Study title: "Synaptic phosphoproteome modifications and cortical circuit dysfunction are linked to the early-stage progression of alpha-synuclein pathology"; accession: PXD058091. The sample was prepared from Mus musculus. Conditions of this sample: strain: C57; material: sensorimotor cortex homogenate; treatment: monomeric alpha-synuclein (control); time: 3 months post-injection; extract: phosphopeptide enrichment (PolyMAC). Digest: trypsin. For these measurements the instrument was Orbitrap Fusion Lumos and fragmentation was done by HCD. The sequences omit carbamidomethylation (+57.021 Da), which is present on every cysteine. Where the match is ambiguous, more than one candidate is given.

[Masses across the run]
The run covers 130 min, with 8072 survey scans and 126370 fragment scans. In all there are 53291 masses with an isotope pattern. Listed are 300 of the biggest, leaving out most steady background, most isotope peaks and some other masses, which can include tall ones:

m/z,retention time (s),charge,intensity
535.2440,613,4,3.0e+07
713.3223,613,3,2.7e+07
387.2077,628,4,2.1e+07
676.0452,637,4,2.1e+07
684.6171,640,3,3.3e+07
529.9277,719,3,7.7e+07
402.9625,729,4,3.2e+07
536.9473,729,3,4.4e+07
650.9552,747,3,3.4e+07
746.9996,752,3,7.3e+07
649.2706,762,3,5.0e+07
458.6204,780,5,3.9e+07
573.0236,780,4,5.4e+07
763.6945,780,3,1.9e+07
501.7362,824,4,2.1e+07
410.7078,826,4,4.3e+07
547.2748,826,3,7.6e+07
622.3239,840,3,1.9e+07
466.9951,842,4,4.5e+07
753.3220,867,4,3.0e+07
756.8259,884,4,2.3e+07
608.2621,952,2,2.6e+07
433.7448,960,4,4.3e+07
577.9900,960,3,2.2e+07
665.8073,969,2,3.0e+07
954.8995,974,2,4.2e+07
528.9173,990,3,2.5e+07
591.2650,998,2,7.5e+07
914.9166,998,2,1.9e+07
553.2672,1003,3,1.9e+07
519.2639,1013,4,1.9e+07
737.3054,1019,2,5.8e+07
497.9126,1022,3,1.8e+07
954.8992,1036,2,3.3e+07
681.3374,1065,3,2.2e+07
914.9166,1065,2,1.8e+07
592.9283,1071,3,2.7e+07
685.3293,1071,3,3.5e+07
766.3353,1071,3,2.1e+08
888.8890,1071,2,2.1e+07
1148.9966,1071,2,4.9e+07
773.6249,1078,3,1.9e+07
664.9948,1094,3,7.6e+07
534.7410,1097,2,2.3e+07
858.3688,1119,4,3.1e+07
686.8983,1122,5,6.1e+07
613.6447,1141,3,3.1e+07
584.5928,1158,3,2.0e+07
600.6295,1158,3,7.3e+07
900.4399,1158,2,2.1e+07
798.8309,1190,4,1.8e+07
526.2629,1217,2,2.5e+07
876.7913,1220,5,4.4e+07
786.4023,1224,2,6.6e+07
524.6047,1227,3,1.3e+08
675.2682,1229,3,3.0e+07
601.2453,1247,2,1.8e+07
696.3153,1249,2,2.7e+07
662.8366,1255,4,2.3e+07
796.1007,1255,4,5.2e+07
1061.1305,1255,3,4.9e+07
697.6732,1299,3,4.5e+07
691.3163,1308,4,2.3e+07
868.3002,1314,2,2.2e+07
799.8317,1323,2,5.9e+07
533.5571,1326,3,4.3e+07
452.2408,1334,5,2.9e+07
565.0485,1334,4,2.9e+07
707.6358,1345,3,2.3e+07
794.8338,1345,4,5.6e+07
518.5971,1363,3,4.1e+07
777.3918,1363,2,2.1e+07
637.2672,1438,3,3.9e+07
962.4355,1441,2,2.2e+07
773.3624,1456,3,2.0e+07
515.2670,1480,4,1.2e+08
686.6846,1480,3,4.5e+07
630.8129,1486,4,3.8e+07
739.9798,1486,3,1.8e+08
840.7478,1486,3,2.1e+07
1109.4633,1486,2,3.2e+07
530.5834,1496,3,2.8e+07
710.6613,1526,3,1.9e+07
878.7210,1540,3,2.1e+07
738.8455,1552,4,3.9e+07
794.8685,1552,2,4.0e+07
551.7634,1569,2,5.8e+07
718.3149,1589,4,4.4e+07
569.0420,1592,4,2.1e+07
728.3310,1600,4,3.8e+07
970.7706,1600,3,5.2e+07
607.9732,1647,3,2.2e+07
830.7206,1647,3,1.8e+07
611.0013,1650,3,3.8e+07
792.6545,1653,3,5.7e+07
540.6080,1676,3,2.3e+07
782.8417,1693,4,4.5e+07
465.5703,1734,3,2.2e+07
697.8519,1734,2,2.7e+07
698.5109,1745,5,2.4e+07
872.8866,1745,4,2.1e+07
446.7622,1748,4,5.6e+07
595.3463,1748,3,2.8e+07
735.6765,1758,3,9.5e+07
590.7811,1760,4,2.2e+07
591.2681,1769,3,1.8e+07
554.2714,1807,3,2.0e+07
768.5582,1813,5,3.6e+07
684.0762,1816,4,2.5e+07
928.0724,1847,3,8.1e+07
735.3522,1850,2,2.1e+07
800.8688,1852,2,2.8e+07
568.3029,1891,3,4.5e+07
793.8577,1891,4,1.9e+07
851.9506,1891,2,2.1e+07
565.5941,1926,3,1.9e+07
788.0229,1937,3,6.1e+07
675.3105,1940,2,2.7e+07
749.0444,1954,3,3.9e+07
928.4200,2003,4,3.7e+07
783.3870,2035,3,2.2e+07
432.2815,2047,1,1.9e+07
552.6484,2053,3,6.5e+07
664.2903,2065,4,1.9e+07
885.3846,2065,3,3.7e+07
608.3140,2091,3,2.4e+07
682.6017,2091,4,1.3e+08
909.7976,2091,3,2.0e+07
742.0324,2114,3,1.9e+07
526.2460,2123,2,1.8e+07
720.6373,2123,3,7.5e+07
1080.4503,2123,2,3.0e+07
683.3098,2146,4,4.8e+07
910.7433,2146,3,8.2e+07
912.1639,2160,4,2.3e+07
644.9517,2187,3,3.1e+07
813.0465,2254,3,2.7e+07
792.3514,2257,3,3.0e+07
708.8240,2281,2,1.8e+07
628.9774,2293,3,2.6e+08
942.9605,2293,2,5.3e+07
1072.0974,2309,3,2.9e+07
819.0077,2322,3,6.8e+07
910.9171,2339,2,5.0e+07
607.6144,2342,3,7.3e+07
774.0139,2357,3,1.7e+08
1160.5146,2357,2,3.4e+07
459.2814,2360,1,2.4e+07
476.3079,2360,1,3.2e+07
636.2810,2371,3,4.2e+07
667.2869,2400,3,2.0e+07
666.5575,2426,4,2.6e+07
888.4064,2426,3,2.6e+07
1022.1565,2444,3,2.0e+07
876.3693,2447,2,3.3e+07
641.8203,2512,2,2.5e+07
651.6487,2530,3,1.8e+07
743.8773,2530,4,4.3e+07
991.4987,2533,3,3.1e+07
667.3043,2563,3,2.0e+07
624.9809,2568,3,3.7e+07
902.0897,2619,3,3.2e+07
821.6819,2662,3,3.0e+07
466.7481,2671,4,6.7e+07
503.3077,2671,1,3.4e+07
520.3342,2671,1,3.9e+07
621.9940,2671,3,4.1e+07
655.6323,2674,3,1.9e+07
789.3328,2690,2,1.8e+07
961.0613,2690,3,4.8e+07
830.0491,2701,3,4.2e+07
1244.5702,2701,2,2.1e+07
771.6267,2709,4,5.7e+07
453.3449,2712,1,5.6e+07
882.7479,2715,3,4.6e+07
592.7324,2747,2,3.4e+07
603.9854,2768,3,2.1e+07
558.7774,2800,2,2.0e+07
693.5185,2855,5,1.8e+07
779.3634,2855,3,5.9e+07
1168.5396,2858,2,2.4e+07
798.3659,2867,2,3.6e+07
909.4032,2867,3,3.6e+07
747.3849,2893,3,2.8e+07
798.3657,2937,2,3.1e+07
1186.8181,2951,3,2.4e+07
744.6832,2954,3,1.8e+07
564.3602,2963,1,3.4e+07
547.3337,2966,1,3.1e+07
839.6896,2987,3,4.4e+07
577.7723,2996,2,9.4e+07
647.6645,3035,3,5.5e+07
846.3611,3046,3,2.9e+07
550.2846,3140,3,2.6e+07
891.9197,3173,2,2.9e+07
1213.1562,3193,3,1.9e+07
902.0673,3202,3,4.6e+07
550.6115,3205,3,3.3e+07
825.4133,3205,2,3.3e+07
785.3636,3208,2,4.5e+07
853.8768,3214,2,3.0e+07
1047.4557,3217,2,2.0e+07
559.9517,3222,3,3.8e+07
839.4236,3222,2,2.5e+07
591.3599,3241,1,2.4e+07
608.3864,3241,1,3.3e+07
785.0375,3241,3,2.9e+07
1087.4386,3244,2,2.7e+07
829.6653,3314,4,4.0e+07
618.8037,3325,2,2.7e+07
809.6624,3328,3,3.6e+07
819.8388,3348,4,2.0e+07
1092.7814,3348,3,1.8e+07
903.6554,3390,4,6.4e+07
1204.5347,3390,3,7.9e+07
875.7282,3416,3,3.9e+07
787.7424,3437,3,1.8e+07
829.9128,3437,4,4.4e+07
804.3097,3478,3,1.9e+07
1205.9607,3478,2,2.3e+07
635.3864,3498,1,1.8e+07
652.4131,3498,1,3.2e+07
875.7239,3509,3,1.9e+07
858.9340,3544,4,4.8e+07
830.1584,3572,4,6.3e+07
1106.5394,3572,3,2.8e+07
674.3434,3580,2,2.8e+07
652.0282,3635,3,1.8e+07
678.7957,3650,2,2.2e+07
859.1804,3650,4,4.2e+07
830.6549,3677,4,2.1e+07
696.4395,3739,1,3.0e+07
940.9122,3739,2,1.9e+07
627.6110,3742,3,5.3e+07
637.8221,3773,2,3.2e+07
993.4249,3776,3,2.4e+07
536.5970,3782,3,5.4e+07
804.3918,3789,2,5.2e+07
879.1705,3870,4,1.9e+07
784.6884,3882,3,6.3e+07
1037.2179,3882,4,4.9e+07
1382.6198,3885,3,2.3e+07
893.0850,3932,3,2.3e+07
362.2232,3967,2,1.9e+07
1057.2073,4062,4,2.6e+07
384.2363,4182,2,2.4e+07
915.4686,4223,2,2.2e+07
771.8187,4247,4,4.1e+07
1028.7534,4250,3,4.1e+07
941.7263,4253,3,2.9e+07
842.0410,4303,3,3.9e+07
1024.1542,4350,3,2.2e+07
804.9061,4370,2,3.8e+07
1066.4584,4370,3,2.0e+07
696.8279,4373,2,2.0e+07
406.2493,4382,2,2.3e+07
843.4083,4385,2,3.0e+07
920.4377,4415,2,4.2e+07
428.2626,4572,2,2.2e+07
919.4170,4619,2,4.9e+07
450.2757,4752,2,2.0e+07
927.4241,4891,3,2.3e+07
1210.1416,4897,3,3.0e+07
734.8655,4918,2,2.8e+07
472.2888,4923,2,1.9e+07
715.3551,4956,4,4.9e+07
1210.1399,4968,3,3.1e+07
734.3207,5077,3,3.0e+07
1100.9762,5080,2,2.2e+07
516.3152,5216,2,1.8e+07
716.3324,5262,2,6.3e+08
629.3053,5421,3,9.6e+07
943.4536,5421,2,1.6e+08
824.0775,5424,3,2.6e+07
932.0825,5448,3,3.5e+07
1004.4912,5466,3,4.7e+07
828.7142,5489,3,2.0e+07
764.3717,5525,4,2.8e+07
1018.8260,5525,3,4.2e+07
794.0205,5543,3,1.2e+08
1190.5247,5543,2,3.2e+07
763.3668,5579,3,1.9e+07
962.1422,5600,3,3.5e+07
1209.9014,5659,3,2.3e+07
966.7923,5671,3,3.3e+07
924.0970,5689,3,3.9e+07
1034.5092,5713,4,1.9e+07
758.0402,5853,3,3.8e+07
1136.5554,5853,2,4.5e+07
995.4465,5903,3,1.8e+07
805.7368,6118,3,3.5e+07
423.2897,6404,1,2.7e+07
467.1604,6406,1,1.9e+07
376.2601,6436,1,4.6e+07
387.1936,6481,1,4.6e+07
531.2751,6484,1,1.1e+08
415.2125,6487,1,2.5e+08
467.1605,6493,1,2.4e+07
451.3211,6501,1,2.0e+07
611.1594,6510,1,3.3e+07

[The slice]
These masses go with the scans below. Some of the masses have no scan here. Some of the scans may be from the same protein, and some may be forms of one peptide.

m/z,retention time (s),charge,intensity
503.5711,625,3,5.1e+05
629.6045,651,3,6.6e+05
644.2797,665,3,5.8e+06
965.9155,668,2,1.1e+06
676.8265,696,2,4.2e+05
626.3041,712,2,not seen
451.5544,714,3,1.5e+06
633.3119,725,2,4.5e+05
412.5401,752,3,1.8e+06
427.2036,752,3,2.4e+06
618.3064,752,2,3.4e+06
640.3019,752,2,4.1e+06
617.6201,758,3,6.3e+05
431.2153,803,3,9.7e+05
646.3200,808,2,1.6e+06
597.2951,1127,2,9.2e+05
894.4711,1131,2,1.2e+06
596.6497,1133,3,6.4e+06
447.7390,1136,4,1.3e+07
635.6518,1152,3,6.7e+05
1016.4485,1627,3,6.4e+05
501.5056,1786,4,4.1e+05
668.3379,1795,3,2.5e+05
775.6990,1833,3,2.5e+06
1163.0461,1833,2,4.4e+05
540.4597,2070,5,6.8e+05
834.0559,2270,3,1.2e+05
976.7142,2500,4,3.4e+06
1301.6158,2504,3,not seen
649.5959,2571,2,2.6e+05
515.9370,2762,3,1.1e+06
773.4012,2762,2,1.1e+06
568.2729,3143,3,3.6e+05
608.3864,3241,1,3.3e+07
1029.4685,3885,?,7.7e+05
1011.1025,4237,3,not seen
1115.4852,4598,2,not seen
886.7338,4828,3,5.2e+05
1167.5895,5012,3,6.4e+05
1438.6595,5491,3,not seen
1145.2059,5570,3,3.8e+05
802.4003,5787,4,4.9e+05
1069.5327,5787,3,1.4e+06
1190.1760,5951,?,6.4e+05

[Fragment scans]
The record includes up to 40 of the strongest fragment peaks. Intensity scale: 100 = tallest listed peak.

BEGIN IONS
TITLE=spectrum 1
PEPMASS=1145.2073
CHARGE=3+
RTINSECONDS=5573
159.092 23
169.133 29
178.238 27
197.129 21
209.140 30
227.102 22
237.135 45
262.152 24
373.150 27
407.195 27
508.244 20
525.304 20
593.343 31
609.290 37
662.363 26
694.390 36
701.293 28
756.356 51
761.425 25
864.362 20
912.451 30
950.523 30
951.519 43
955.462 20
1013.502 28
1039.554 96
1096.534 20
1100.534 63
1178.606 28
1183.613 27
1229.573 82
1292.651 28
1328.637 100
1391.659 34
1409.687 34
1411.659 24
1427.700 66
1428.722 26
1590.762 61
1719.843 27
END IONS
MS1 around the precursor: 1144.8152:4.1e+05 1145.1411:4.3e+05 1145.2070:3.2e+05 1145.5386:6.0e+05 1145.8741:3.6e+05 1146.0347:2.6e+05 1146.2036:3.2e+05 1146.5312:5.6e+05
Peptide: HVPASAVVSSAMNSAPVLGTS[Phospho]PSS[Phospho]PTFTFALSR
Conf.: about even, 55%
Lower-ranked matches: HVPASAVVSSAMNSAPVLGT[Phospho]SPSS[Phospho]PTFTFALSR [less likely, 10%]; HVPASAVVSSAMNSAPVLGTS[Phospho]PS[Phospho]SPTFTFALSR [less likely, 10%]
These differ only in where the modification sits.
Fragment assignments (top candidate): 262.15 y2, 593.34 y5, 694.39 y6, 1039.55 y9, 237.14 b2, 662.36 b7, 761.43 b8, 1409.69 b15, 1292.65 y12-H3PO4, 1391.66 b15-H2O, 209.14 a2, 525.30 int(PASAVV)
Probably co-isolated: WGEAGAEYVVESTGVFTTMEK [z=2] - 373.15 b3, 407.20 y3, 508.24 y4, 609.29 y5, 701.29 b7, 756.36 y6, 912.45 y8, 1013.50 y9, 1100.53 y10, 1229.57 y11, 1328.64 y12

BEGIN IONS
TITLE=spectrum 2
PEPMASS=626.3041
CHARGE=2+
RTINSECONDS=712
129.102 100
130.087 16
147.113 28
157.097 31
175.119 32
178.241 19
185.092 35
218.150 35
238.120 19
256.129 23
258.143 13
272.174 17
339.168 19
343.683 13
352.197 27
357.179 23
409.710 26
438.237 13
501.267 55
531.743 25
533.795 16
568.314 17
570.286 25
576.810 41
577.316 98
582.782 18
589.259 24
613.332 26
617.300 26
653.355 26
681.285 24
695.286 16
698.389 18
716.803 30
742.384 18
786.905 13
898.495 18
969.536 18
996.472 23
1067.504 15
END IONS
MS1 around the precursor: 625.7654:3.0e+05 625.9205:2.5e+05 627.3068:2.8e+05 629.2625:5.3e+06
Peptide: SPATVKS[Phospho]PGEAK
Conf.: almost certain, 99%
Lower-ranked matches: -
Fragment assignments: 147.11 y1, 218.15 y2, 501.27 y5, 996.47 y9, 1067.50 y10, 582.78 y11++, 185.09 b2, 256.13 b3, 357.18 b4, 129.10 y1-H2O, 130.09 y1-NH3, 570.29 y6-H3PO4, 698.39 y7-H3PO4, 898.50 y9-H3PO4, 969.54 y10-H3PO4, 533.80 y11-H3PO4++, 238.12 b3-H2O, 339.17 b4-H2O, 438.24 b5-H2O, 653.36 b7-H3PO4, 157.10 a2, 577.32 p-H3PO4++, 617.30 p-H2O++

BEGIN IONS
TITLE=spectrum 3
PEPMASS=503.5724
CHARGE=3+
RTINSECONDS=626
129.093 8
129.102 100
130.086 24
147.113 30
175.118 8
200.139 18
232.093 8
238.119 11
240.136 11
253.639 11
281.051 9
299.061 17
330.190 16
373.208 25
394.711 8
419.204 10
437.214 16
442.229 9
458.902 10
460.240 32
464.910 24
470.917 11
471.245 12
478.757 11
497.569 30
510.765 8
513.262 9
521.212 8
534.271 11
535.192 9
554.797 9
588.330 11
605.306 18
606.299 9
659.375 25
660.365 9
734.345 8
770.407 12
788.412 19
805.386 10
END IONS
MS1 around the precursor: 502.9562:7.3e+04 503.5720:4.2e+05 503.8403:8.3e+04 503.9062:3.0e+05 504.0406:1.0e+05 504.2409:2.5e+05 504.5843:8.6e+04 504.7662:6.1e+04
Peptide: EGAKS[Phospho]PAEAKSPEK
Conf.: almost certain, 99%
Lower-ranked matches: -
Fragment assignments: 147.11 y1, 373.21 y3, 460.24 y4, 588.33 y5, 659.38 y6, 330.19 y6++, 788.41 y7, 394.71 y7++, 478.76 y9++, 129.10 y1-H2O, 130.09 y1-NH3, 442.23 y4-H2O, 770.41 y7-H2O, 513.26 y10-H3PO4++, 535.19 b5-H2O, 470.92 p-H3PO4+++, 497.57 p-H2O+++, 200.14 int(AK)

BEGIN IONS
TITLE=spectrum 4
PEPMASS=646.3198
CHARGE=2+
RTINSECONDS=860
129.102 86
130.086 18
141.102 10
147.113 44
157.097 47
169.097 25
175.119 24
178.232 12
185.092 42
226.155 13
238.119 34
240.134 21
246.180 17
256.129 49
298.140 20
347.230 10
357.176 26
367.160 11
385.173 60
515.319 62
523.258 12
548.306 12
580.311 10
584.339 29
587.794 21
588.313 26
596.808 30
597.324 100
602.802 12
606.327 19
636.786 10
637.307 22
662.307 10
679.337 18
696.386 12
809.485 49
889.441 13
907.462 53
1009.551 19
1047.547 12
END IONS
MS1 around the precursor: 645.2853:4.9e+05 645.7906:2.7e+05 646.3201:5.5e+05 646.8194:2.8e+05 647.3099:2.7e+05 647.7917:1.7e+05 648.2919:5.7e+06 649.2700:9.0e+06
Peptide: SPAEPKS[Phospho]PATVK
Conf.: almost certain, 99%
Lower-ranked matches: -
Fragment assignments: 147.11 y1, 246.18 y2, 347.23 y3, 515.32 y5, 907.46 y8, 602.80 y11++, 185.09 b2, 256.13 b3, 385.17 b4, 129.10 y1-H2O, 130.09 y1-NH3, 584.34 y6-H3PO4, 809.49 y8-H3PO4, 889.44 y8-H2O, 238.12 b3-H2O, 367.16 b4-H2O, 679.34 b7-H3PO4, 1047.55 b11-H3PO4, 157.10 a2, 357.18 a4, 597.32 p-H3PO4++, 637.31 p-H2O++, 141.10 int(PA-CO), 169.10 int(PA), 226.16 int(PK), 298.14 int(PAE)

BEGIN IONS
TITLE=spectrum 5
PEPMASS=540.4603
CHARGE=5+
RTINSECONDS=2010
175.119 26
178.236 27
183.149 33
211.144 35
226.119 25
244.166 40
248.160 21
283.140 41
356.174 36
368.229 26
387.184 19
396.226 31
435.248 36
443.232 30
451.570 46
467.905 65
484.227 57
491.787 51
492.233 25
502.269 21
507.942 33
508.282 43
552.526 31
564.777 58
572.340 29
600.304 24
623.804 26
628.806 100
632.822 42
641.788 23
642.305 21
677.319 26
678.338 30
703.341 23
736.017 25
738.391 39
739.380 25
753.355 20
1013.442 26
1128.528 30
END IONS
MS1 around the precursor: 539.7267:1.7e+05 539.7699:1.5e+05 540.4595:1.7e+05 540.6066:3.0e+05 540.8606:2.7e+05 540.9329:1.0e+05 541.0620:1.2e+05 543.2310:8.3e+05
Peptide: GGAPLPPS[Phospho]GSKDQAVGAGGEFGGHDKPK
Conf.: about even, 45%
Lower-ranked matches: GGAPLPPSGS[Phospho]KDQAVGAGGEFGGHDKPK [about even, 45%]
These differ only in where the modification sits.
Fragment assignments (top candidate): 244.17 y2, 738.39 y7, 443.23 y8++, 1128.53 y11, 564.78 y11++, 600.30 y12++, 628.81 y13++, 678.34 y14++, 283.14 b4, 396.23 b5, 368.23 a5, 226.12 int(GAP)

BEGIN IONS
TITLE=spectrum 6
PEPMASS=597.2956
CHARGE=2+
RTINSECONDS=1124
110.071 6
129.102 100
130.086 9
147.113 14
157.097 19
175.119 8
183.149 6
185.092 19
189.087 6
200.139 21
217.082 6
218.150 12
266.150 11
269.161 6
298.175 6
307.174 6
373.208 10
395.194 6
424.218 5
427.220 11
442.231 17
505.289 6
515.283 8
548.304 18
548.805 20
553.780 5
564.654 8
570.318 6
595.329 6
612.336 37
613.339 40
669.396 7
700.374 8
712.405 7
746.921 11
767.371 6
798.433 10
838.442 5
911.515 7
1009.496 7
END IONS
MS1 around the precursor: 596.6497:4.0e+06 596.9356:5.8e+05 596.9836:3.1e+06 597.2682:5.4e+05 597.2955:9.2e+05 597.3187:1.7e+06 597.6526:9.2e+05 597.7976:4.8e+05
Peptide: SPIEVKS[Phospho]PEK
Conf.: almost certain, 99%
Lower-ranked matches: -
Fragment assignments: 147.11 y1, 373.21 y3, 767.37 y6, 1009.50 y8, 553.78 y9++, 185.09 b2, 298.18 b3, 427.22 b4, 129.10 y1-H2O, 130.09 y1-NH3, 442.23 y4-H3PO4, 570.32 y5-H3PO4, 669.40 y6-H3PO4, 798.43 y7-H3PO4, 911.52 y8-H3PO4, 157.10 a2, 548.30 p-H3PO4++, 548.81 p-H3PO4++ M+1

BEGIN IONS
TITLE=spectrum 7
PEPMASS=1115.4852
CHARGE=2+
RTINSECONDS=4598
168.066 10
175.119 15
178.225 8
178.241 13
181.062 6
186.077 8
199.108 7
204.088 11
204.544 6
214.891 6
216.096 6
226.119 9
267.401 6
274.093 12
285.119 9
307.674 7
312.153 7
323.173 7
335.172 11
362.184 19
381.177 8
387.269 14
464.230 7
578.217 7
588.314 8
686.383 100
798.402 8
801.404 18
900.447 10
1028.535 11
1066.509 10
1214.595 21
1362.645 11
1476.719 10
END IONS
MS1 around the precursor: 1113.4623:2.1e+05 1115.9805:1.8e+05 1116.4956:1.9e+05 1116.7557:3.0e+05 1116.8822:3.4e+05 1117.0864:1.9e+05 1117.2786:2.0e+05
Peptide: QSS[Phospho]IEEDFGEQVDPSDVIR
Conf.: highly likely, 85%
Lower-ranked matches: QS[Phospho]SIEEDFGEQVDPSDVIR [less likely, 15%]
These differ only in where the modification sits.
Fragment assignments (top candidate): 175.12 y1, 387.27 y3, 686.38 y6, 801.40 y7, 1028.54 y9, 1214.60 y11, 216.10 b2, 285.12 b3-H3PO4, 312.15 int(VDP)

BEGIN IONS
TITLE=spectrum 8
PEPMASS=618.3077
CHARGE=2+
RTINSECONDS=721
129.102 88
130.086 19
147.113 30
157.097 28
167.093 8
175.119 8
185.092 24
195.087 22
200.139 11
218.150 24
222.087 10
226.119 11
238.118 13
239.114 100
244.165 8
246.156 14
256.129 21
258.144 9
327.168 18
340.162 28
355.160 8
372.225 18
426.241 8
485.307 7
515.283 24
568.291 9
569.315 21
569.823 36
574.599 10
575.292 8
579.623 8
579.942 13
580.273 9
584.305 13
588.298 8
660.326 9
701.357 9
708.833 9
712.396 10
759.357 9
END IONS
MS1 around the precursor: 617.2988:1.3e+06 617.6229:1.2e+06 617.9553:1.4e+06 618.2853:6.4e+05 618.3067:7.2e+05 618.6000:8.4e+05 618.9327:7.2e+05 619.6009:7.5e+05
Peptide: SPAAVKS[Phospho]PAEAK
Conf.: almost certain, 99%
Lower-ranked matches: -
Fragment assignments: 147.11 y1, 218.15 y2, 515.28 y5, 185.09 b2, 256.13 b3, 327.17 b4, 129.10 y1-H2O, 130.09 y1-NH3, 200.14 y2-H2O, 584.31 y6-H3PO4, 712.40 y7-H3PO4, 238.12 b3-H2O, 157.10 a2, 569.32 p-H3PO4++

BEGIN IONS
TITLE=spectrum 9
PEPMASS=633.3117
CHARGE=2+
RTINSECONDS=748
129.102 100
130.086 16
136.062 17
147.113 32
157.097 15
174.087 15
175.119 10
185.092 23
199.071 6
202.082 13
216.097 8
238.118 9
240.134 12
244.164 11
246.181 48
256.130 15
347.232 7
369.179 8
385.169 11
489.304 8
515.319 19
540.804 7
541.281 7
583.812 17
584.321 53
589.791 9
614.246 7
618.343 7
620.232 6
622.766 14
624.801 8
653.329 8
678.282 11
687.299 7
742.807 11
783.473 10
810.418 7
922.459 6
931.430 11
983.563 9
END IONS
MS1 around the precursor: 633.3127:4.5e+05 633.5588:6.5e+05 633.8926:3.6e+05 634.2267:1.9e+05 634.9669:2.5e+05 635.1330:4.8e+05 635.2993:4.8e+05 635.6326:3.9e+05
Peptide: SPAEAKS[Phospho]PATVK
Conf.: almost certain, 99%
Lower-ranked matches: -
Fragment assignments: 147.11 y1, 246.18 y2, 347.23 y3, 515.32 y5, 810.42 y7, 589.79 y11++, 185.09 b2, 256.13 b3, 385.17 b4, 129.10 y1-H2O, 130.09 y1-NH3, 783.47 y8-H3PO4, 983.56 y10-H3PO4, 540.80 y11-H3PO4++, 238.12 b3-H2O, 653.33 b7-H3PO4, 922.46 b10-H3PO4, 157.10 a2, 584.32 p-H3PO4++, 624.80 p-NH3++, 369.18 int(PAEA)

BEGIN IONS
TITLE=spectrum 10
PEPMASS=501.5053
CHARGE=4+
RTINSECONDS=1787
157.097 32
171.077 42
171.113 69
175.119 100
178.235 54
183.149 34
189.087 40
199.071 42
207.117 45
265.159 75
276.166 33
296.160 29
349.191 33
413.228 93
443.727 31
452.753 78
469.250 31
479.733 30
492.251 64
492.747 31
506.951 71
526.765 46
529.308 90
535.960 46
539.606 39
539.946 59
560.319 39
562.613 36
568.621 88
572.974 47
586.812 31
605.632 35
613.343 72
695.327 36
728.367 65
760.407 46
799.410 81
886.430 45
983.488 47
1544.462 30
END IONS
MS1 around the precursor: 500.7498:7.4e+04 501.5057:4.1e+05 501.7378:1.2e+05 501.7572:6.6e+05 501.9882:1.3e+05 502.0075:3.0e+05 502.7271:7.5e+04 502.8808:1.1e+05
Peptide: GLESPLKKS[Phospho]PSADSIHTR
Conf.: more likely than not, 80%
Lower-ranked matches: GLES[Phospho]PLKKSPSADSIHTR [less likely, 20%]
These differ only in where the modification sits.
Fragment assignments (top candidate): 175.12 y1, 276.17 y2, 413.23 y3, 207.12 y3++, 613.34 y5, 728.37 y6, 799.41 y7, 886.43 y8, 443.73 y8++, 983.49 y9, 492.25 y9++, 539.61 y14+++, 568.62 y15+++, 171.11 b2, 526.77 y10-H3PO4++, 695.33 y12-NH3++

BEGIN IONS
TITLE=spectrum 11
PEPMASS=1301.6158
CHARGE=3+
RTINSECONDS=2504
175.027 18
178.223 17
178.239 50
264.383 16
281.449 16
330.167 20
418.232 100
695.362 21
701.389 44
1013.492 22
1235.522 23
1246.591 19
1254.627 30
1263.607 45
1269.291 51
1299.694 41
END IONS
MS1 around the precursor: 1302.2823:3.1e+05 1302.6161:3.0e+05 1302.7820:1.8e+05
Peptide: TIDLGAAAHYTGDKAS[Phospho]PDQNASTHTPQSSAKPSVPSSK
Conf.: less likely, 30%
Lower-ranked matches: TIDLGAAAHYTGDKASPDQNAS[Phospho]THTPQSSAKPSVPSSK [less likely, 10%]; TIDLGAAAHYTGDKASPDQNASTHT[Phospho]PQSSAKPSVPSSK [less likely, 10%]; TIDLGAAAHYTGDKASPDQNAST[Phospho]HTPQSSAKPSVPSSK [less likely, 5%]
These differ only in where the modification sits.
Fragment assignments (top candidate): 418.23 y4, 701.39 y7, 1299.69 y13, 330.17 b3

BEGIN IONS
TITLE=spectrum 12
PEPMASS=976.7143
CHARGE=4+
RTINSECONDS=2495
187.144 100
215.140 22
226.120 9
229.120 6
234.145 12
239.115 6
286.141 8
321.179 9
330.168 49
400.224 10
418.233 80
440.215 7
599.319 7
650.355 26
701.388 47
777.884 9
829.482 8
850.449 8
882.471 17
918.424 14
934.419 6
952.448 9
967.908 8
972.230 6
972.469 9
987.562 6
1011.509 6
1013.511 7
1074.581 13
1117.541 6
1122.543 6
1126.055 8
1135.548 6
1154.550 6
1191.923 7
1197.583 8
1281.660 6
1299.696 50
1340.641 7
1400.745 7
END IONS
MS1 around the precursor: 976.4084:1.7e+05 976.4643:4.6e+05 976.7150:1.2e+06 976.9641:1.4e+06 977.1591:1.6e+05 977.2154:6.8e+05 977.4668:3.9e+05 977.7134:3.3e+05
Peptide: TIDLGAAAHYTGDKAS[Phospho]PDQNASTHTPQSSAKPSVPSSK via the M+1 peak
Conf.: more likely than not, 80%
Lower-ranked matches: TIDLGAAAHYT[Phospho]GDKASPDQNASTHTPQSSAKPSVPSSK via the M+1 peak [less likely, 10%]
These differ only in where the modification sits.
Fragment assignments (top candidate): 234.15 y2, 321.18 y3, 418.23 y4, 701.39 y7, 829.48 y8, 987.56 y10, 1074.58 y11, 1299.70 y13, 650.36 y13++, 1400.75 y14, 1126.06 y22++, 215.14 b2, 330.17 b3, 850.45 b9, 1013.51 b10, 400.22 y4-H2O, 1011.51 y20-NH3++, 1117.54 y22-NH3++, 777.88 b16-H3PO4++, 187.14 a2, 226.12 int(PQ), 229.12 int(ID), 239.12 int(TH), 286.14 int(DLG), 599.32 int(PQSSAK)

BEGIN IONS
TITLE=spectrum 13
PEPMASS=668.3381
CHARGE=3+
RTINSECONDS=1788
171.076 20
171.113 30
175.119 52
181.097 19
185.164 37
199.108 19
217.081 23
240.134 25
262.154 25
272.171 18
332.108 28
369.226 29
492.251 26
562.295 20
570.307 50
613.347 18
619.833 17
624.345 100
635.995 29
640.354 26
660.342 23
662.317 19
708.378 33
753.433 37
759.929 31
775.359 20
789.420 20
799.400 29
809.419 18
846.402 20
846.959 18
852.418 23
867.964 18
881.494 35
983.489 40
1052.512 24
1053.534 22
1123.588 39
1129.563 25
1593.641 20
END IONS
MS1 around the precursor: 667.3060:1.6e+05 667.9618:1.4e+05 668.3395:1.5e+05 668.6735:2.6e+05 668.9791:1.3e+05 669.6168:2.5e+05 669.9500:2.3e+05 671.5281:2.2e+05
Peptide: GLESPLKKS[Phospho]PSADSIHTR
Conf.: highly likely, 90%
Lower-ranked matches: -
Fragment assignments: 175.12 y1, 613.35 y5, 799.40 y7, 983.49 y9, 492.25 y9++, 852.42 y15++, 171.11 b2, 1052.51 y10-H3PO4, 759.93 y14-H3PO4++, 867.96 y16-H3PO4++

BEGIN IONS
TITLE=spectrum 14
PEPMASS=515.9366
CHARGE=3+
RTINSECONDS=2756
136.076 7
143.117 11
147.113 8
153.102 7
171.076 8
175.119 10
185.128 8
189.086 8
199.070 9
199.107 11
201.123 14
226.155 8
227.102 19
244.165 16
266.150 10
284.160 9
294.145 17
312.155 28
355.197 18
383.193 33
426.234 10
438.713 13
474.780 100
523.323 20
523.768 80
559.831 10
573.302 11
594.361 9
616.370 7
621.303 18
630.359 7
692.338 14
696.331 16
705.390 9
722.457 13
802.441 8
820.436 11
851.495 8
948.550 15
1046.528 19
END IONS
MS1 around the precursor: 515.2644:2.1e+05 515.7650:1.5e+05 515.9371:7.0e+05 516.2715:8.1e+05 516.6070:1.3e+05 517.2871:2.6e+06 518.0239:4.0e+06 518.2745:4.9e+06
Peptide: ESIAVPEKAPIS[Phospho]PK
Conf.: almost certain, 99%
Lower-ranked matches: -
Fragment assignments: 147.11 y1, 244.17 y2, 621.30 y5, 692.34 y6, 820.44 y7, 1046.53 y9, 523.77 y9++, 573.30 y10++, 226.16 y2-H2O, 523.32 y5-H3PO4, 594.36 y6-H3PO4, 722.46 y7-H3PO4, 851.50 y8-H3PO4, 948.55 y9-H3PO4, 474.78 y9-H3PO4++, 559.83 y11-H3PO4++, 616.37 y12-H3PO4++, 199.07 b2-H2O, 312.16 b3-H2O, 383.19 b4-H2O, 189.09 a2, 185.13 int(IA), 199.11 int(PE-CO), 201.12 int(SI), 227.10 int(PE), 355.20 int(PEK), 426.23 int(PEKA)

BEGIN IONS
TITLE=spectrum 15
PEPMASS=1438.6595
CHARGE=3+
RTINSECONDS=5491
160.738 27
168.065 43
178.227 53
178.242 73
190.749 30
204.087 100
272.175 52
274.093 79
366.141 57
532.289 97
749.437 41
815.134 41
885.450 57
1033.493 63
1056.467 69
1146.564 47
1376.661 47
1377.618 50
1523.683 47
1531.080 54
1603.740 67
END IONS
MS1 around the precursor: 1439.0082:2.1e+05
Peptide: DS[Phospho]ILHLHSPTQVDSGITDN[Deamidated]GGGTLDVNIDDIGEDTVPYPR
Conf.: about even, 45%
Lower-ranked matches: DSILHLHS[Phospho]PTQVDSGITDNGGGTLDVNIDDIGEDTVPYPR via the M+1 peak [less likely, 5%]
Fragment assignments (top candidate): 272.18 y2, 532.29 y4, 1033.49 y9, 1146.56 y10, 1603.74 y14, 1523.68 b13, 1056.47 b19++, 885.45 b8-H3PO4

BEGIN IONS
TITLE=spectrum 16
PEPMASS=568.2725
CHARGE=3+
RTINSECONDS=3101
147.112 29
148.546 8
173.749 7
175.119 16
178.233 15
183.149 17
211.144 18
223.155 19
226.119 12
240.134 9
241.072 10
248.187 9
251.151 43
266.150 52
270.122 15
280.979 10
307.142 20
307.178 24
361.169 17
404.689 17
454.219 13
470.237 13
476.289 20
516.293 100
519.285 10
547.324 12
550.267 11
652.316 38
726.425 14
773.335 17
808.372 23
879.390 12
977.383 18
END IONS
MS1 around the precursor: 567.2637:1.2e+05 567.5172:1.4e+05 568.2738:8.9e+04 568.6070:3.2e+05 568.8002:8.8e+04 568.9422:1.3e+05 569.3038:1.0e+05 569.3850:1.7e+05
Peptide: HIPPAPLASS[Phospho]PTFCK
Conf.: highly likely, 95%
Lower-ranked matches: -
Fragment assignments: 147.11 y1, 307.14 y2, 454.22 y3, 652.32 y5, 977.38 y8, 251.15 b2, 516.29 b5, 307.18 b6++, 726.43 b7, 361.17 y6-H3PO4++, 808.37 y7-H3PO4, 404.69 y7-H3PO4++, 879.39 y8-H3PO4, 223.16 a2, 183.15 int(IP-CO), 211.14 int(IP), 266.15 int(PPA), 476.29 int(PPAPL), 547.32 int(PPAPLA)

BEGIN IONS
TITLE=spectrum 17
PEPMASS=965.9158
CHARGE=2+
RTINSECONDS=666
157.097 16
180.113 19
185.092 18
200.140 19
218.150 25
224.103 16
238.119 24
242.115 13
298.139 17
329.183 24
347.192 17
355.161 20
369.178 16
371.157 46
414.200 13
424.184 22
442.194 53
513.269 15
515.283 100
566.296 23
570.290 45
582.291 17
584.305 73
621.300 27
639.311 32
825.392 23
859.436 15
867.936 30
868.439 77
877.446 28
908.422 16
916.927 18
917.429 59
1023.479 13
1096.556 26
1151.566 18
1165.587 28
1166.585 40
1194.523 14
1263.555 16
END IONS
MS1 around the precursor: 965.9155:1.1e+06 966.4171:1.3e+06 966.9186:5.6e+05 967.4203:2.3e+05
Peptide: SPGEAKS[Phospho]PSEAKS[Phospho]PAEAK
Conf.: almost certain, 99%
Lower-ranked matches: -
Fragment assignments: 218.15 y2, 347.19 y3, 515.28 y5, 185.09 b2, 242.12 b3, 371.16 b4, 442.19 b5, 570.29 b6, 200.14 y2-H2O, 329.18 y3-H2O, 584.31 y6-H3PO4, 1096.56 y11-H3PO4, 1263.56 y12-H3PO4, 224.10 b3-H2O, 424.18 b5-H2O, 639.31 b7-H3PO4, 1023.48 b11-H3PO4, 1151.57 b12-H3PO4, 157.10 a2, 414.20 a5, 916.93 p-H3PO4++, 298.14 int(PAE), 355.16 int(PGEA), 369.18 int(PAEA), 513.27 int(PSEAK)

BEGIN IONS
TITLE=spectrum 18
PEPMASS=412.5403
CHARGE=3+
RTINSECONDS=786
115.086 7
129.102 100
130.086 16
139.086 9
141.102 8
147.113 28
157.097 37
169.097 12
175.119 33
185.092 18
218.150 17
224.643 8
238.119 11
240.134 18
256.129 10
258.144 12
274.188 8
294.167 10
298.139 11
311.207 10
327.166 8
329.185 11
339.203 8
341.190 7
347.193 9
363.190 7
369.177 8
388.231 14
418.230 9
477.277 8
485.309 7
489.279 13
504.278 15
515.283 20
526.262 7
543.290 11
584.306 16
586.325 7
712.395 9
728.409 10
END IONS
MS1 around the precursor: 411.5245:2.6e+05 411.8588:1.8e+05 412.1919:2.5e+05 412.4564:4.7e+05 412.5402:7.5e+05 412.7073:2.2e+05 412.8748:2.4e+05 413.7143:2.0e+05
The same neutral mass as scan 8, in a different charge state. The peaks in common include that scan's b2, b3, b4, y1, y2 and y5.
Peptide: SPAAVKS[Phospho]PAEAK
Conf.: almost certain, 99%
Lower-ranked matches: -
Fragment assignments: 147.11 y1, 218.15 y2, 347.19 y3, 418.23 y4, 515.28 y5, 258.14 y5++, 526.26 y10++, 185.09 b2, 256.13 b3, 327.17 b4, 129.10 y1-H2O, 130.09 y1-NH3, 329.19 y3-H2O, 584.31 y6-H3PO4, 712.40 y7-H3PO4, 477.28 y10-H3PO4++, 238.12 b3-H2O, 157.10 a2, 141.10 int(PA-CO), 169.10 int(PA), 240.13 int(PAA), 298.14 int(PAE), 339.20 int(PAAV), 369.18 int(PAEA)

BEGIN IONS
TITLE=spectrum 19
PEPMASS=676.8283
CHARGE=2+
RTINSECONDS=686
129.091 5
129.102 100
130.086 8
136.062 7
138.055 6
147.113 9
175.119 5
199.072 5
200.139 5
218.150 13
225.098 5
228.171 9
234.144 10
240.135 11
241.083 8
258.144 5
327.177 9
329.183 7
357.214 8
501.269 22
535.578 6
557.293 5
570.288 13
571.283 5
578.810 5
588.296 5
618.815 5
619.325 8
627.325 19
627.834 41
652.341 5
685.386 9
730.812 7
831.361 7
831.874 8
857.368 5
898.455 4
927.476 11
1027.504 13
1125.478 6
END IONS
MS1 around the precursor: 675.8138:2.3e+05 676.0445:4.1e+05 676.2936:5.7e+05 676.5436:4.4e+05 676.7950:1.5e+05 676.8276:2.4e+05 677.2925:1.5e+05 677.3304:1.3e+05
Peptide: VKEEAKS[Phospho]PGEAK
Conf.: almost certain, 99%
Lower-ranked matches: -
Fragment assignments: 147.11 y1, 218.15 y2, 501.27 y5, 1125.48 y10, 228.17 b2, 357.21 b3, 557.29 b5, 685.39 b6, 129.10 y1-H2O, 130.09 y1-NH3, 200.14 y2-H2O, 329.18 y3-H2O, 570.29 y6-H3PO4, 898.46 y9-H3PO4, 1027.50 y10-H3PO4, 627.83 p-H3PO4++

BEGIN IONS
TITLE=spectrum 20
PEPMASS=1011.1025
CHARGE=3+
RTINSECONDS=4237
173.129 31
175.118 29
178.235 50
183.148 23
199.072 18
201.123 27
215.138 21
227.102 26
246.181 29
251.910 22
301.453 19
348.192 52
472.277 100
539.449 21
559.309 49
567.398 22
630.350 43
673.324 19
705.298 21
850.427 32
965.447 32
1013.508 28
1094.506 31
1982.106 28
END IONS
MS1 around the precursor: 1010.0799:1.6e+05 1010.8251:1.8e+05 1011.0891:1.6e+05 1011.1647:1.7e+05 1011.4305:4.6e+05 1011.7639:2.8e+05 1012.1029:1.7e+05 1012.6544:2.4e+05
Peptide: SLFLEQS[Phospho]SAGQYTNSDEEDGYASPEVK
Conf.: less likely, 25%
Lower-ranked matches: SLFLEQSSAGQYTNS[Phospho]DEEDGYASPEVK [less likely, 25%]; SLFLEQSS[Phospho]AGQYTNSDEEDGYASPEVK [less likely, 20%]; SLFLEQSSAGQYT[Phospho]NSDEEDGYASPEVK [less likely, 10%]
These differ only in where the modification sits.
Fragment assignments (top candidate): 246.18 y2, 472.28 y4, 559.31 y5, 630.35 y6, 850.43 y8, 965.45 y9, 1094.51 y10, 201.12 b2, 348.19 b3, 173.13 a2, 227.10 int(PE)

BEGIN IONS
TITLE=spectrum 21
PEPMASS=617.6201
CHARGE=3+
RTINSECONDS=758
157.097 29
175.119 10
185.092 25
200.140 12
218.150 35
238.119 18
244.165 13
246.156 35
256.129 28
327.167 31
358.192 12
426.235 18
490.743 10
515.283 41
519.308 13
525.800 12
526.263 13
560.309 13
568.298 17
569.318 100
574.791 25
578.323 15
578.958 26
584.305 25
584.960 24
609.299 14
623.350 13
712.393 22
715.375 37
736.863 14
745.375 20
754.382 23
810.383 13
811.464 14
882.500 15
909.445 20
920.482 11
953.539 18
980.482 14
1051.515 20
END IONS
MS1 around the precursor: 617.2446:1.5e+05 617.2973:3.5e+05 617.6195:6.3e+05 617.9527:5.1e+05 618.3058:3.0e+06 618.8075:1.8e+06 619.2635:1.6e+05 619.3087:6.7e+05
Relative to scan 17, the neutral mass is about 79.98 Da lighter. Recurring here: that scan's b2, y2 and y5.
Peptide: SPGEAKSPSEAKS[Phospho]PAEAK
Conf.: highly likely, 85%
Lower-ranked matches: -
Fragment assignments: 218.15 y2, 515.28 y5, 810.38 y7, 185.09 b2, 754.38 b8, 200.14 y2-H2O, 584.31 y6-H3PO4, 712.39 y7-H3PO4, 157.10 a2, 584.96 p-H3PO4+++

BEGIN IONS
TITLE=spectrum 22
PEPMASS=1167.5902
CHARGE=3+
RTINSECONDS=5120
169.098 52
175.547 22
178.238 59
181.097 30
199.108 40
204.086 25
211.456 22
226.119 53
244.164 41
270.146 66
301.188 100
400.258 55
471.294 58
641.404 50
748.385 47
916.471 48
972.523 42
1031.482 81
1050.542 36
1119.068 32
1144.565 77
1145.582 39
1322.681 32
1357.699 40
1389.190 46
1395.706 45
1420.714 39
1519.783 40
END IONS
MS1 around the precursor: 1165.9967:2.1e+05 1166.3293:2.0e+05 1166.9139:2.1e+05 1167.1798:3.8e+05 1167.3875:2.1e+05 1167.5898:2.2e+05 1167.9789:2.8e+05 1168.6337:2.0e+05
Peptide: unidentified

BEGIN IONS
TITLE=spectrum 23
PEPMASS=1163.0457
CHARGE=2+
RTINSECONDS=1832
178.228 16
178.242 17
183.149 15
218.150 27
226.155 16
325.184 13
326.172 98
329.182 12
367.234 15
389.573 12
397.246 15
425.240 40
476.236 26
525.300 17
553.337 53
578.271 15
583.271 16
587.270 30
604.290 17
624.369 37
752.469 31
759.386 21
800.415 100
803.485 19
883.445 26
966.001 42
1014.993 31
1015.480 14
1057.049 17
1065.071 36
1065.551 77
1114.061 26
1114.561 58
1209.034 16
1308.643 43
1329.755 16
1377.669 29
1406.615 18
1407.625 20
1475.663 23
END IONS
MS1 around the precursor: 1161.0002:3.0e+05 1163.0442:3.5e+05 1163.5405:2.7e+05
Peptide: AKPLDVKS[Phospho]PEAQT[Phospho]PVQEEAK
Conf.: highly likely, 90%
Lower-ranked matches: -
Fragment assignments: 218.15 y2, 476.24 y4, 604.29 y5, 800.42 y7, 1406.62 y12, 525.30 b5, 624.37 b6, 752.47 b7, 329.18 y3-H2O, 587.27 y5-NH3, 883.45 y8-H3PO4, 1308.64 y12-H3PO4, 1475.66 y13-H3PO4, 1114.06 p-H3PO4++, 325.18 int(PVQ), 326.17 int(PLD), 425.24 int(PLDV), 553.34 int(PLDVK), 583.27 int(PVQEE), 1114.56 p-H3PO4++ M+1, 1407.63 y12 M+1

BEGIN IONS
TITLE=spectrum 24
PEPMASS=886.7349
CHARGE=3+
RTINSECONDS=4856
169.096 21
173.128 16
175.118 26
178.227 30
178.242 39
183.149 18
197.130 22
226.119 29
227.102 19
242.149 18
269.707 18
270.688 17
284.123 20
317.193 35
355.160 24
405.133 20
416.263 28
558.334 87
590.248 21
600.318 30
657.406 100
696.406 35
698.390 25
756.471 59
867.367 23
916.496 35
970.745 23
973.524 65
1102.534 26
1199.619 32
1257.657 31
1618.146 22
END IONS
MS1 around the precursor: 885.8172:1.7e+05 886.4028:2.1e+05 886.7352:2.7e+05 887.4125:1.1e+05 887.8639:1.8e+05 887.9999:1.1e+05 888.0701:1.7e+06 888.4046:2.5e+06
Peptide: GAASSTDS[Phospho]LDTLSN[Deamidated]GPEGCVVAAVAAR via the M+1 peak
Conf.: about even, 45%
Lower-ranked matches: GAASSTDSLDTLS[Phospho]NGPEGCVVAAVAAR via the M+2 peak [less likely, 10%]; GAASSTDSLDT[Phospho]LSNGPEGCVVAAVAAR via the M+2 peak [less likely, 5%]; GAASSTDS[Phospho]LDTLSNGPEGCVVAAVAAR via the M+2 peak [less likely, 5%]
Fragment assignments (top candidate): 175.12 y1, 317.19 y3, 416.26 y4, 558.33 y6, 657.41 y7, 756.47 y8, 916.50 y9, 973.52 y10, 1199.62 y12, 600.32 y12++, 590.25 b7, 227.10 int(PE), 242.15 int(VAA), 284.12 int(GPE)

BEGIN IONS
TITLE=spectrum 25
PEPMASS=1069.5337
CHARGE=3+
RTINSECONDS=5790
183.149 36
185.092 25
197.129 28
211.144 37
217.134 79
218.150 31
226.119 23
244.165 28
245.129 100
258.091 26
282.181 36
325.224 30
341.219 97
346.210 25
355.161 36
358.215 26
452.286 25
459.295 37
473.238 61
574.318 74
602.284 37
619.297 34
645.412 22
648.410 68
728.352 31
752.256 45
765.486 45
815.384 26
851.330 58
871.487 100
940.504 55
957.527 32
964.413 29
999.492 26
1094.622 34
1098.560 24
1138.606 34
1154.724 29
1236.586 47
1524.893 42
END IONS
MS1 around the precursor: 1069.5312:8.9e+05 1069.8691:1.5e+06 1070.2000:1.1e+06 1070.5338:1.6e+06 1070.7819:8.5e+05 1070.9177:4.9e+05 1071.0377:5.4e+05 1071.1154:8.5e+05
Peptide: VAPLATTEDSLASIPFIDEPTS[Phospho]PSIDLQAK
Conf.: highly likely, 90%
Lower-ranked matches: -
Fragment assignments: 218.15 y2, 346.21 y3, 459.30 y4, 574.32 y5, 871.49 y8, 1236.59 y11, 452.29 b5, 1098.56 b11, 940.50 y9-H3PO4, 1138.61 y11-H3PO4, 282.18 int(APL), 358.22 int(IPF), 473.24 int(PFID), 602.28 int(PFIDE)

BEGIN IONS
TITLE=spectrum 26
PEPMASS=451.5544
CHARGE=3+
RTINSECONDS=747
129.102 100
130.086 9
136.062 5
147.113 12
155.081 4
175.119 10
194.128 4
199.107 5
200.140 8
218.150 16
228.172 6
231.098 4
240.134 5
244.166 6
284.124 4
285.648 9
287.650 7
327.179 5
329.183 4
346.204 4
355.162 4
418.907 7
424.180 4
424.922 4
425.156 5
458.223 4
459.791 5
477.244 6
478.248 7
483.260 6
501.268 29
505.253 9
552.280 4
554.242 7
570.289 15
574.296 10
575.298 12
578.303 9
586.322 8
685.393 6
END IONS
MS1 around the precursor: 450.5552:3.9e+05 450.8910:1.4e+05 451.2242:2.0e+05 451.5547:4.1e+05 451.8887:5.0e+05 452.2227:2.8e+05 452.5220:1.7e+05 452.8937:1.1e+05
The same neutral mass as scan 19, in a different charge state. Recurring here: that scan's b2, b6, y1, y2 and y5.
Peptide: VKEEAKS[Phospho]PGEAK
Conf.: almost certain, 99%
Lower-ranked matches: -
Fragment assignments: 147.11 y1, 218.15 y2, 501.27 y5, 228.17 b2, 685.39 b6, 129.10 y1-H2O, 130.09 y1-NH3, 200.14 y2-H2O, 329.18 y3-H2O, 483.26 y5-H2O, 570.29 y6-H3PO4, 285.65 y6-H3PO4++, 554.24 y10-H2O++, 578.30 y11-H3PO4++, 284.12 int(PGE), 355.16 int(PGEA), 458.22 int(KEEA)

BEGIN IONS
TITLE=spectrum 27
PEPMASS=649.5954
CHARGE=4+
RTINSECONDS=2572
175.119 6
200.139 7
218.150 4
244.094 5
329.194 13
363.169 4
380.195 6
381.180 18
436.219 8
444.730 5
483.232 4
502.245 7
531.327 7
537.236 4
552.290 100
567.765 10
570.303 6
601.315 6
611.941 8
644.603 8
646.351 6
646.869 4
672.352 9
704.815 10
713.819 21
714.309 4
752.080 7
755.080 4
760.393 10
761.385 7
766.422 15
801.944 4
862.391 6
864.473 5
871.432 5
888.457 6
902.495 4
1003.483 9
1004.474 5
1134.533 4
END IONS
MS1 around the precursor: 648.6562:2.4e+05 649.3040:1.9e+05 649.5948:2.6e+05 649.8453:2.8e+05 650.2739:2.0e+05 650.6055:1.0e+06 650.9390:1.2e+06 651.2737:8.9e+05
Peptide: AKTS[Phospho]PVKSNAPAAHLEIKPDELAK
Conf.: more likely than not, 70%
Lower-ranked matches: AKT[Phospho]SPVKSNAPAAHLEIKPDELAK [less likely, 10%]; AKTSPVKS[Phospho]NAPAAHLEIKPDELAK [less likely, 5%]
These differ only in where the modification sits.
Fragment assignments (top candidate): 218.15 y2, 672.35 y6, 646.87 y11++, 766.42 y14++, 801.94 y15++, 902.50 y17++, 200.14 b2, 862.39 b8-NH3

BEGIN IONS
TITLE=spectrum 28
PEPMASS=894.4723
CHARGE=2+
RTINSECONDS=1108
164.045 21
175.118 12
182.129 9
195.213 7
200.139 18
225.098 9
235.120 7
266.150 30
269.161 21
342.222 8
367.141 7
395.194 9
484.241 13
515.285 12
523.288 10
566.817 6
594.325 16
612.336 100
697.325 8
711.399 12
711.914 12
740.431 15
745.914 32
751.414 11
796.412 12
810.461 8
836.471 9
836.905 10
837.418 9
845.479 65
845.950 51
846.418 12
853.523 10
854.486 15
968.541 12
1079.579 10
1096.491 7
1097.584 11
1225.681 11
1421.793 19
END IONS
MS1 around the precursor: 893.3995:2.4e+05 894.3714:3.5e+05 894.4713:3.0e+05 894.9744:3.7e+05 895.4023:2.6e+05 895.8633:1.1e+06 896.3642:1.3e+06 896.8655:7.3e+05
Peptide: AKS[Phospho]PVKEDIKPPAEAK
Conf.: almost certain, 99%
Lower-ranked matches: -
Fragment assignments: 515.29 y5, 612.34 y6, 740.43 y7, 853.52 y8, 968.54 y9, 1097.58 y10, 1225.68 y11, 1421.79 y13, 711.40 y13++, 200.14 b2, 367.14 b3, 594.33 y6-H2O, 1079.58 y10-H2O, 745.91 y14-H3PO4++, 182.13 b2-H2O, 269.16 b3-H3PO4, 845.48 p-H3PO4++, 266.15 int(PPA), 395.19 int(PPAE)

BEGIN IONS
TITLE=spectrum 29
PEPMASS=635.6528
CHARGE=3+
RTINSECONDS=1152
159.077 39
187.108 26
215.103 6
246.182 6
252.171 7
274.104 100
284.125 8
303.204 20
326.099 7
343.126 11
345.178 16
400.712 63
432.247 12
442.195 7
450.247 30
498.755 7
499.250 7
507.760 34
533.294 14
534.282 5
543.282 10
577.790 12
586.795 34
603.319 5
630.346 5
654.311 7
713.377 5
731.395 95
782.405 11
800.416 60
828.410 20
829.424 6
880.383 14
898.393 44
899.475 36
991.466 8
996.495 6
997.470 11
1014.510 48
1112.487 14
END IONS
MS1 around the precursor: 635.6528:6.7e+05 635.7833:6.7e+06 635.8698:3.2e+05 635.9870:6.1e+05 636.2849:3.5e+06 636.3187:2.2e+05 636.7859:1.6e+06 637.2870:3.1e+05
Peptide: S[Phospho]PAEVKSPAEAKSPAEVK
Conf.: less likely, 30%
Lower-ranked matches: SPAEVKSPAEAKS[Phospho]PAEVK [less likely, 20%]; SPAEVKS[Phospho]PAEAKSPAEVK [less likely, 5%]
These differ only in where the modification sits.
Fragment assignments (top candidate): 246.18 y2, 630.35 y6

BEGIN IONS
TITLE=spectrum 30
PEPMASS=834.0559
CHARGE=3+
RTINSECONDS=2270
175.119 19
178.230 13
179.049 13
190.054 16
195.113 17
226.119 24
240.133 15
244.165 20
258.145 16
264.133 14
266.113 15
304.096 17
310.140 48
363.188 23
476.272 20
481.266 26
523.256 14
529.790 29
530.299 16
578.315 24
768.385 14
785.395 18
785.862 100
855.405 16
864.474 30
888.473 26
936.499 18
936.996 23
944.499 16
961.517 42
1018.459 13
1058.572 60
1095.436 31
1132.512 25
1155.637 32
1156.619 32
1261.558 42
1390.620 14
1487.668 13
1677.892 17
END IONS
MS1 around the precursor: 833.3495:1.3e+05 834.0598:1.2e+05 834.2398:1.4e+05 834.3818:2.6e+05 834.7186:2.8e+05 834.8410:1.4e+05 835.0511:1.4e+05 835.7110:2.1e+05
Peptide: [Acetyl]-M[Oxidation]NSGT[Phospho]PPPSPSGPPPPPAPQPQAR
Conf.: about even, 55%
Lower-ranked matches: [Acetyl]-M[Oxidation]NS[Phospho]GTPPPSPSGPPPPPAPQPQAR [less likely, 20%]; [Acetyl]-M[Oxidation]NSGTPPPS[Phospho]PSGPPPPPAPQPQAR [less likely, 10%]
These differ only in where the modification sits.
Fragment assignments (top candidate): 175.12 y1, 864.47 y8, 961.52 y9, 481.27 y9++, 1058.57 y10, 529.79 y10++, 1155.64 y11, 578.32 y11++, 1677.89 y17, 936.50 y19++, 190.05 b1, 304.10 b2, 944.50 y9-NH3, 937.00 y19++ M+1

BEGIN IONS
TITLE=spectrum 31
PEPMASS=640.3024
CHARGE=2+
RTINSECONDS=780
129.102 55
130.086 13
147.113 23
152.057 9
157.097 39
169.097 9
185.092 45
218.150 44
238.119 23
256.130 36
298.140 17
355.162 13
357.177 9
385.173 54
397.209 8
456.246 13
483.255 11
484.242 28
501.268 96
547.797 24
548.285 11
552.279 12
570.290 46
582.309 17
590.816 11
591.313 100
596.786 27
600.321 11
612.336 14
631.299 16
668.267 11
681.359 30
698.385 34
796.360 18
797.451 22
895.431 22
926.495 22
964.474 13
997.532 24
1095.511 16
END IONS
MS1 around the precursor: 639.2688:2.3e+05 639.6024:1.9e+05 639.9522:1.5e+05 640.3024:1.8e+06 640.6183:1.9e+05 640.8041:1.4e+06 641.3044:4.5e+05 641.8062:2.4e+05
Peptide: SPAEVKS[Phospho]PGEAK
Conf.: almost certain, 99%
Lower-ranked matches: -
Fragment assignments: 147.11 y1, 218.15 y2, 501.27 y5, 668.27 y6, 796.36 y7, 895.43 y8, 1095.51 y10, 596.79 y11++, 185.09 b2, 256.13 b3, 385.17 b4, 484.24 b5, 612.34 b6, 129.10 y1-H2O, 130.09 y1-NH3, 483.26 y5-H2O, 570.29 y6-H3PO4, 698.39 y7-H3PO4, 797.45 y8-H3PO4, 926.50 y9-H3PO4, 997.53 y10-H3PO4, 547.80 y11-H3PO4++, 238.12 b3-H2O, 681.36 b7-H3PO4, 964.47 b10-H3PO4, 157.10 a2, 357.18 a4, 456.25 a5, 591.31 p-H3PO4++, 631.30 p-H2O++, 169.10 int(PA), 298.14 int(PAE), 355.16 int(PGEA), 397.21 int(PAEV)

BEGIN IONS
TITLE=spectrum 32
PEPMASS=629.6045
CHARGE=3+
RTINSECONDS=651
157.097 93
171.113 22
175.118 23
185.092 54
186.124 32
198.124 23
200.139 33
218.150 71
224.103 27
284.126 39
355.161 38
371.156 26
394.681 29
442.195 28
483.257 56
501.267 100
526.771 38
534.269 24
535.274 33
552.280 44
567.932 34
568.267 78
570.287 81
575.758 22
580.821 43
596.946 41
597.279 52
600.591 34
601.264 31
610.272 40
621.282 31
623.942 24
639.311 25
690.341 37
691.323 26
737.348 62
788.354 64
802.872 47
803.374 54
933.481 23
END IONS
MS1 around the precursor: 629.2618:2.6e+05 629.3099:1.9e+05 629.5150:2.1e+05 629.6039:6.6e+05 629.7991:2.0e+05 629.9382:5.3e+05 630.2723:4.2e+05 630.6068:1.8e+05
Peptide: SPGEAKS[Phospho]PGEAKS[Phospho]PGEAK
Conf.: highly likely, 90%
Lower-ranked matches: -
Fragment assignments: 218.15 y2, 501.27 y5, 575.76 y11++, 600.59 y17+++, 185.09 b2, 371.16 b4, 442.20 b5, 570.29 b6, 610.27 b12++, 200.14 y2-H2O, 483.26 y5-H2O, 526.77 y11-H3PO4++, 802.87 y16-H3PO4++, 224.10 b3-H2O, 552.28 b6-H2O, 639.31 b7-H3PO4, 601.26 b12-H2O++, 157.10 a2, 596.95 p-H3PO4+++, 284.13 int(PGE), 355.16 int(PGEA), 597.28 p-H3PO4+++ M+1, 803.37 y16-H3PO4++ M+1

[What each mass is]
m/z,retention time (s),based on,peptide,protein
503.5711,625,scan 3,EGAKS[Phospho]PAEAKSPEK,Nefh
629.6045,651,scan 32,SPGEAKS[Phospho]PGEAKS[Phospho]PGEAK,Nefh
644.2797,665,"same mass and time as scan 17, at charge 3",SPGEAKS[Phospho]PSEAKS[Phospho]PAEAK,Nefh
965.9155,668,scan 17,SPGEAKS[Phospho]PSEAKS[Phospho]PAEAK,Nefh
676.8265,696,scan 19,VKEEAKS[Phospho]PGEAK,Nefh
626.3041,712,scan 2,SPATVKS[Phospho]PGEAK,Nefh
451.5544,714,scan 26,VKEEAKS[Phospho]PGEAK,Nefh
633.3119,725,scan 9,SPAEAKS[Phospho]PATVK,Nefh
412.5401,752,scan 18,SPAAVKS[Phospho]PAEAK,Nefh
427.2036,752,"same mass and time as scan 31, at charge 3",SPAEVKS[Phospho]PGEAK,Nefh
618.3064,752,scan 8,SPAAVKS[Phospho]PAEAK,Nefh
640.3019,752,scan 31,SPAEVKS[Phospho]PGEAK,Nefh
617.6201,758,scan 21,SPGEAKSPSEAKS[Phospho]PAEAK,Nefh
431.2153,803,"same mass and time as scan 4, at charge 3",SPAEPKS[Phospho]PATVK,Nefh
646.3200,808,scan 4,SPAEPKS[Phospho]PATVK,Nefh
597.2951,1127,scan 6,SPIEVKS[Phospho]PEK,Nefh
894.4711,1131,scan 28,AKS[Phospho]PVKEDIKPPAEAK,Nefh
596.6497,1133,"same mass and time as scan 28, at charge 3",AKS[Phospho]PVKEDIKPPAEAK,Nefh
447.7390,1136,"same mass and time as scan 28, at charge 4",AKS[Phospho]PVKEDIKPPAEAK,Nefh
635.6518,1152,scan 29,S[Phospho]PAEVKSPAEAKSPAEVK (only a guess),"Nefh, if the peptide is right"
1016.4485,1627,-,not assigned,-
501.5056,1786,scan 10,GLESPLKKS[Phospho]PSADSIHTR (site uncertain),Inpp5f
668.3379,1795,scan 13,GLESPLKKS[Phospho]PSADSIHTR,Inpp5f
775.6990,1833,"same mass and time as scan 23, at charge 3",AKPLDVKS[Phospho]PEAQT[Phospho]PVQEEAK,Nefh
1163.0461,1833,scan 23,AKPLDVKS[Phospho]PEAQT[Phospho]PVQEEAK,Nefh
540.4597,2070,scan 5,GGAPLPPS[Phospho]GSKDQAVGAGGEFGGHDKPK (site uncertain),Slc32a1
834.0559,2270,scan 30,[Acetyl]-M[Oxidation]NSGT[Phospho]PPPSPSGPPPPPAPQPQAR (site uncertain),Wfs1
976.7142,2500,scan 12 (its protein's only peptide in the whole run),TIDLGAAAHYTGDKAS[Phospho]PDQNASTHTPQSSAKPSVPSSK via the M+1 peak (site uncertain),Clint1 (rests on one peptide)
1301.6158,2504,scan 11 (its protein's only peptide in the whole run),TIDLGAAAHYTGDKAS[Phospho]PDQNASTHTPQSSAKPSVPSSK (only a guess),"Clint1, if the peptide is right (rests on one peptide)"
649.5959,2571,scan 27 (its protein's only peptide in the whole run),AKTS[Phospho]PVKSNAPAAHLEIKPDELAK (site uncertain),Spats2l (rests on one peptide)
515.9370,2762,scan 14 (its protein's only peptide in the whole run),ESIAVPEKAPIS[Phospho]PK,Macf1 (rests on one peptide)
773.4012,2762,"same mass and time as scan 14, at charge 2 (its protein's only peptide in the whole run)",ESIAVPEKAPIS[Phospho]PK,Macf1 (rests on one peptide)
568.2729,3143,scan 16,HIPPAPLASS[Phospho]PTFCK,Kcnc2
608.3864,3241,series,"probably a PEG-type polymer or detergent, in a series with steps of C2H4O",-
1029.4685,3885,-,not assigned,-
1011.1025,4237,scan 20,SLFLEQS[Phospho]SAGQYTNSDEEDGYASPEVK (site uncertain),Rimbp2
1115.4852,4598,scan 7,QSS[Phospho]IEEDFGEQVDPSDVIR (site uncertain),Rimbp2
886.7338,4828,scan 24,GAASSTDS[Phospho]LDTLSN[Deamidated]GPEGCVVAAVAAR via the M+1 peak (only a guess),"Nefh, if the peptide is right"
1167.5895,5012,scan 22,not assigned,-
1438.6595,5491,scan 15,DS[Phospho]ILHLHSPTQVDSGITDN[Deamidated]GGGTLDVNIDDIGEDTVPYPR (only a guess),"Rimbp2, if the peptide is right"
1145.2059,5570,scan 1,HVPASAVVSSAMNSAPVLGTS[Phospho]PSS[Phospho]PTFTFALSR (uncertain),"Arhgap23, if the peptide is right"
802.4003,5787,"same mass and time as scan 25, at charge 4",VAPLATTEDSLASIPFIDEPTS[Phospho]PSIDLQAK,Arhgap23
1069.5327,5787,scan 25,VAPLATTEDSLASIPFIDEPTS[Phospho]PSIDLQAK,Arhgap23
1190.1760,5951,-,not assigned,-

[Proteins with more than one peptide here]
- Scans 2, 3, 4, 6, 8, 9, 17, 18, 19, 21, 23, 26, 28, 31 and 32: 12 peptides of Neurofilament heavy polypeptide (Nefh, P19246). These scans cover residues 517-528, 541-558, 577-606, 631-642, 673-684, 721-732, 763-772, 779-808 and 827-846 of its 1090 residues. Scans 24 and 29 may belong here too.
- Scans 7 and 20: 2 peptides of RIMS-binding protein 2 (Rimbp2, A0A571BDA2). These scans cover residues 688-714 and 946-964 of its 1291 residues. Scan 15 may belong here too.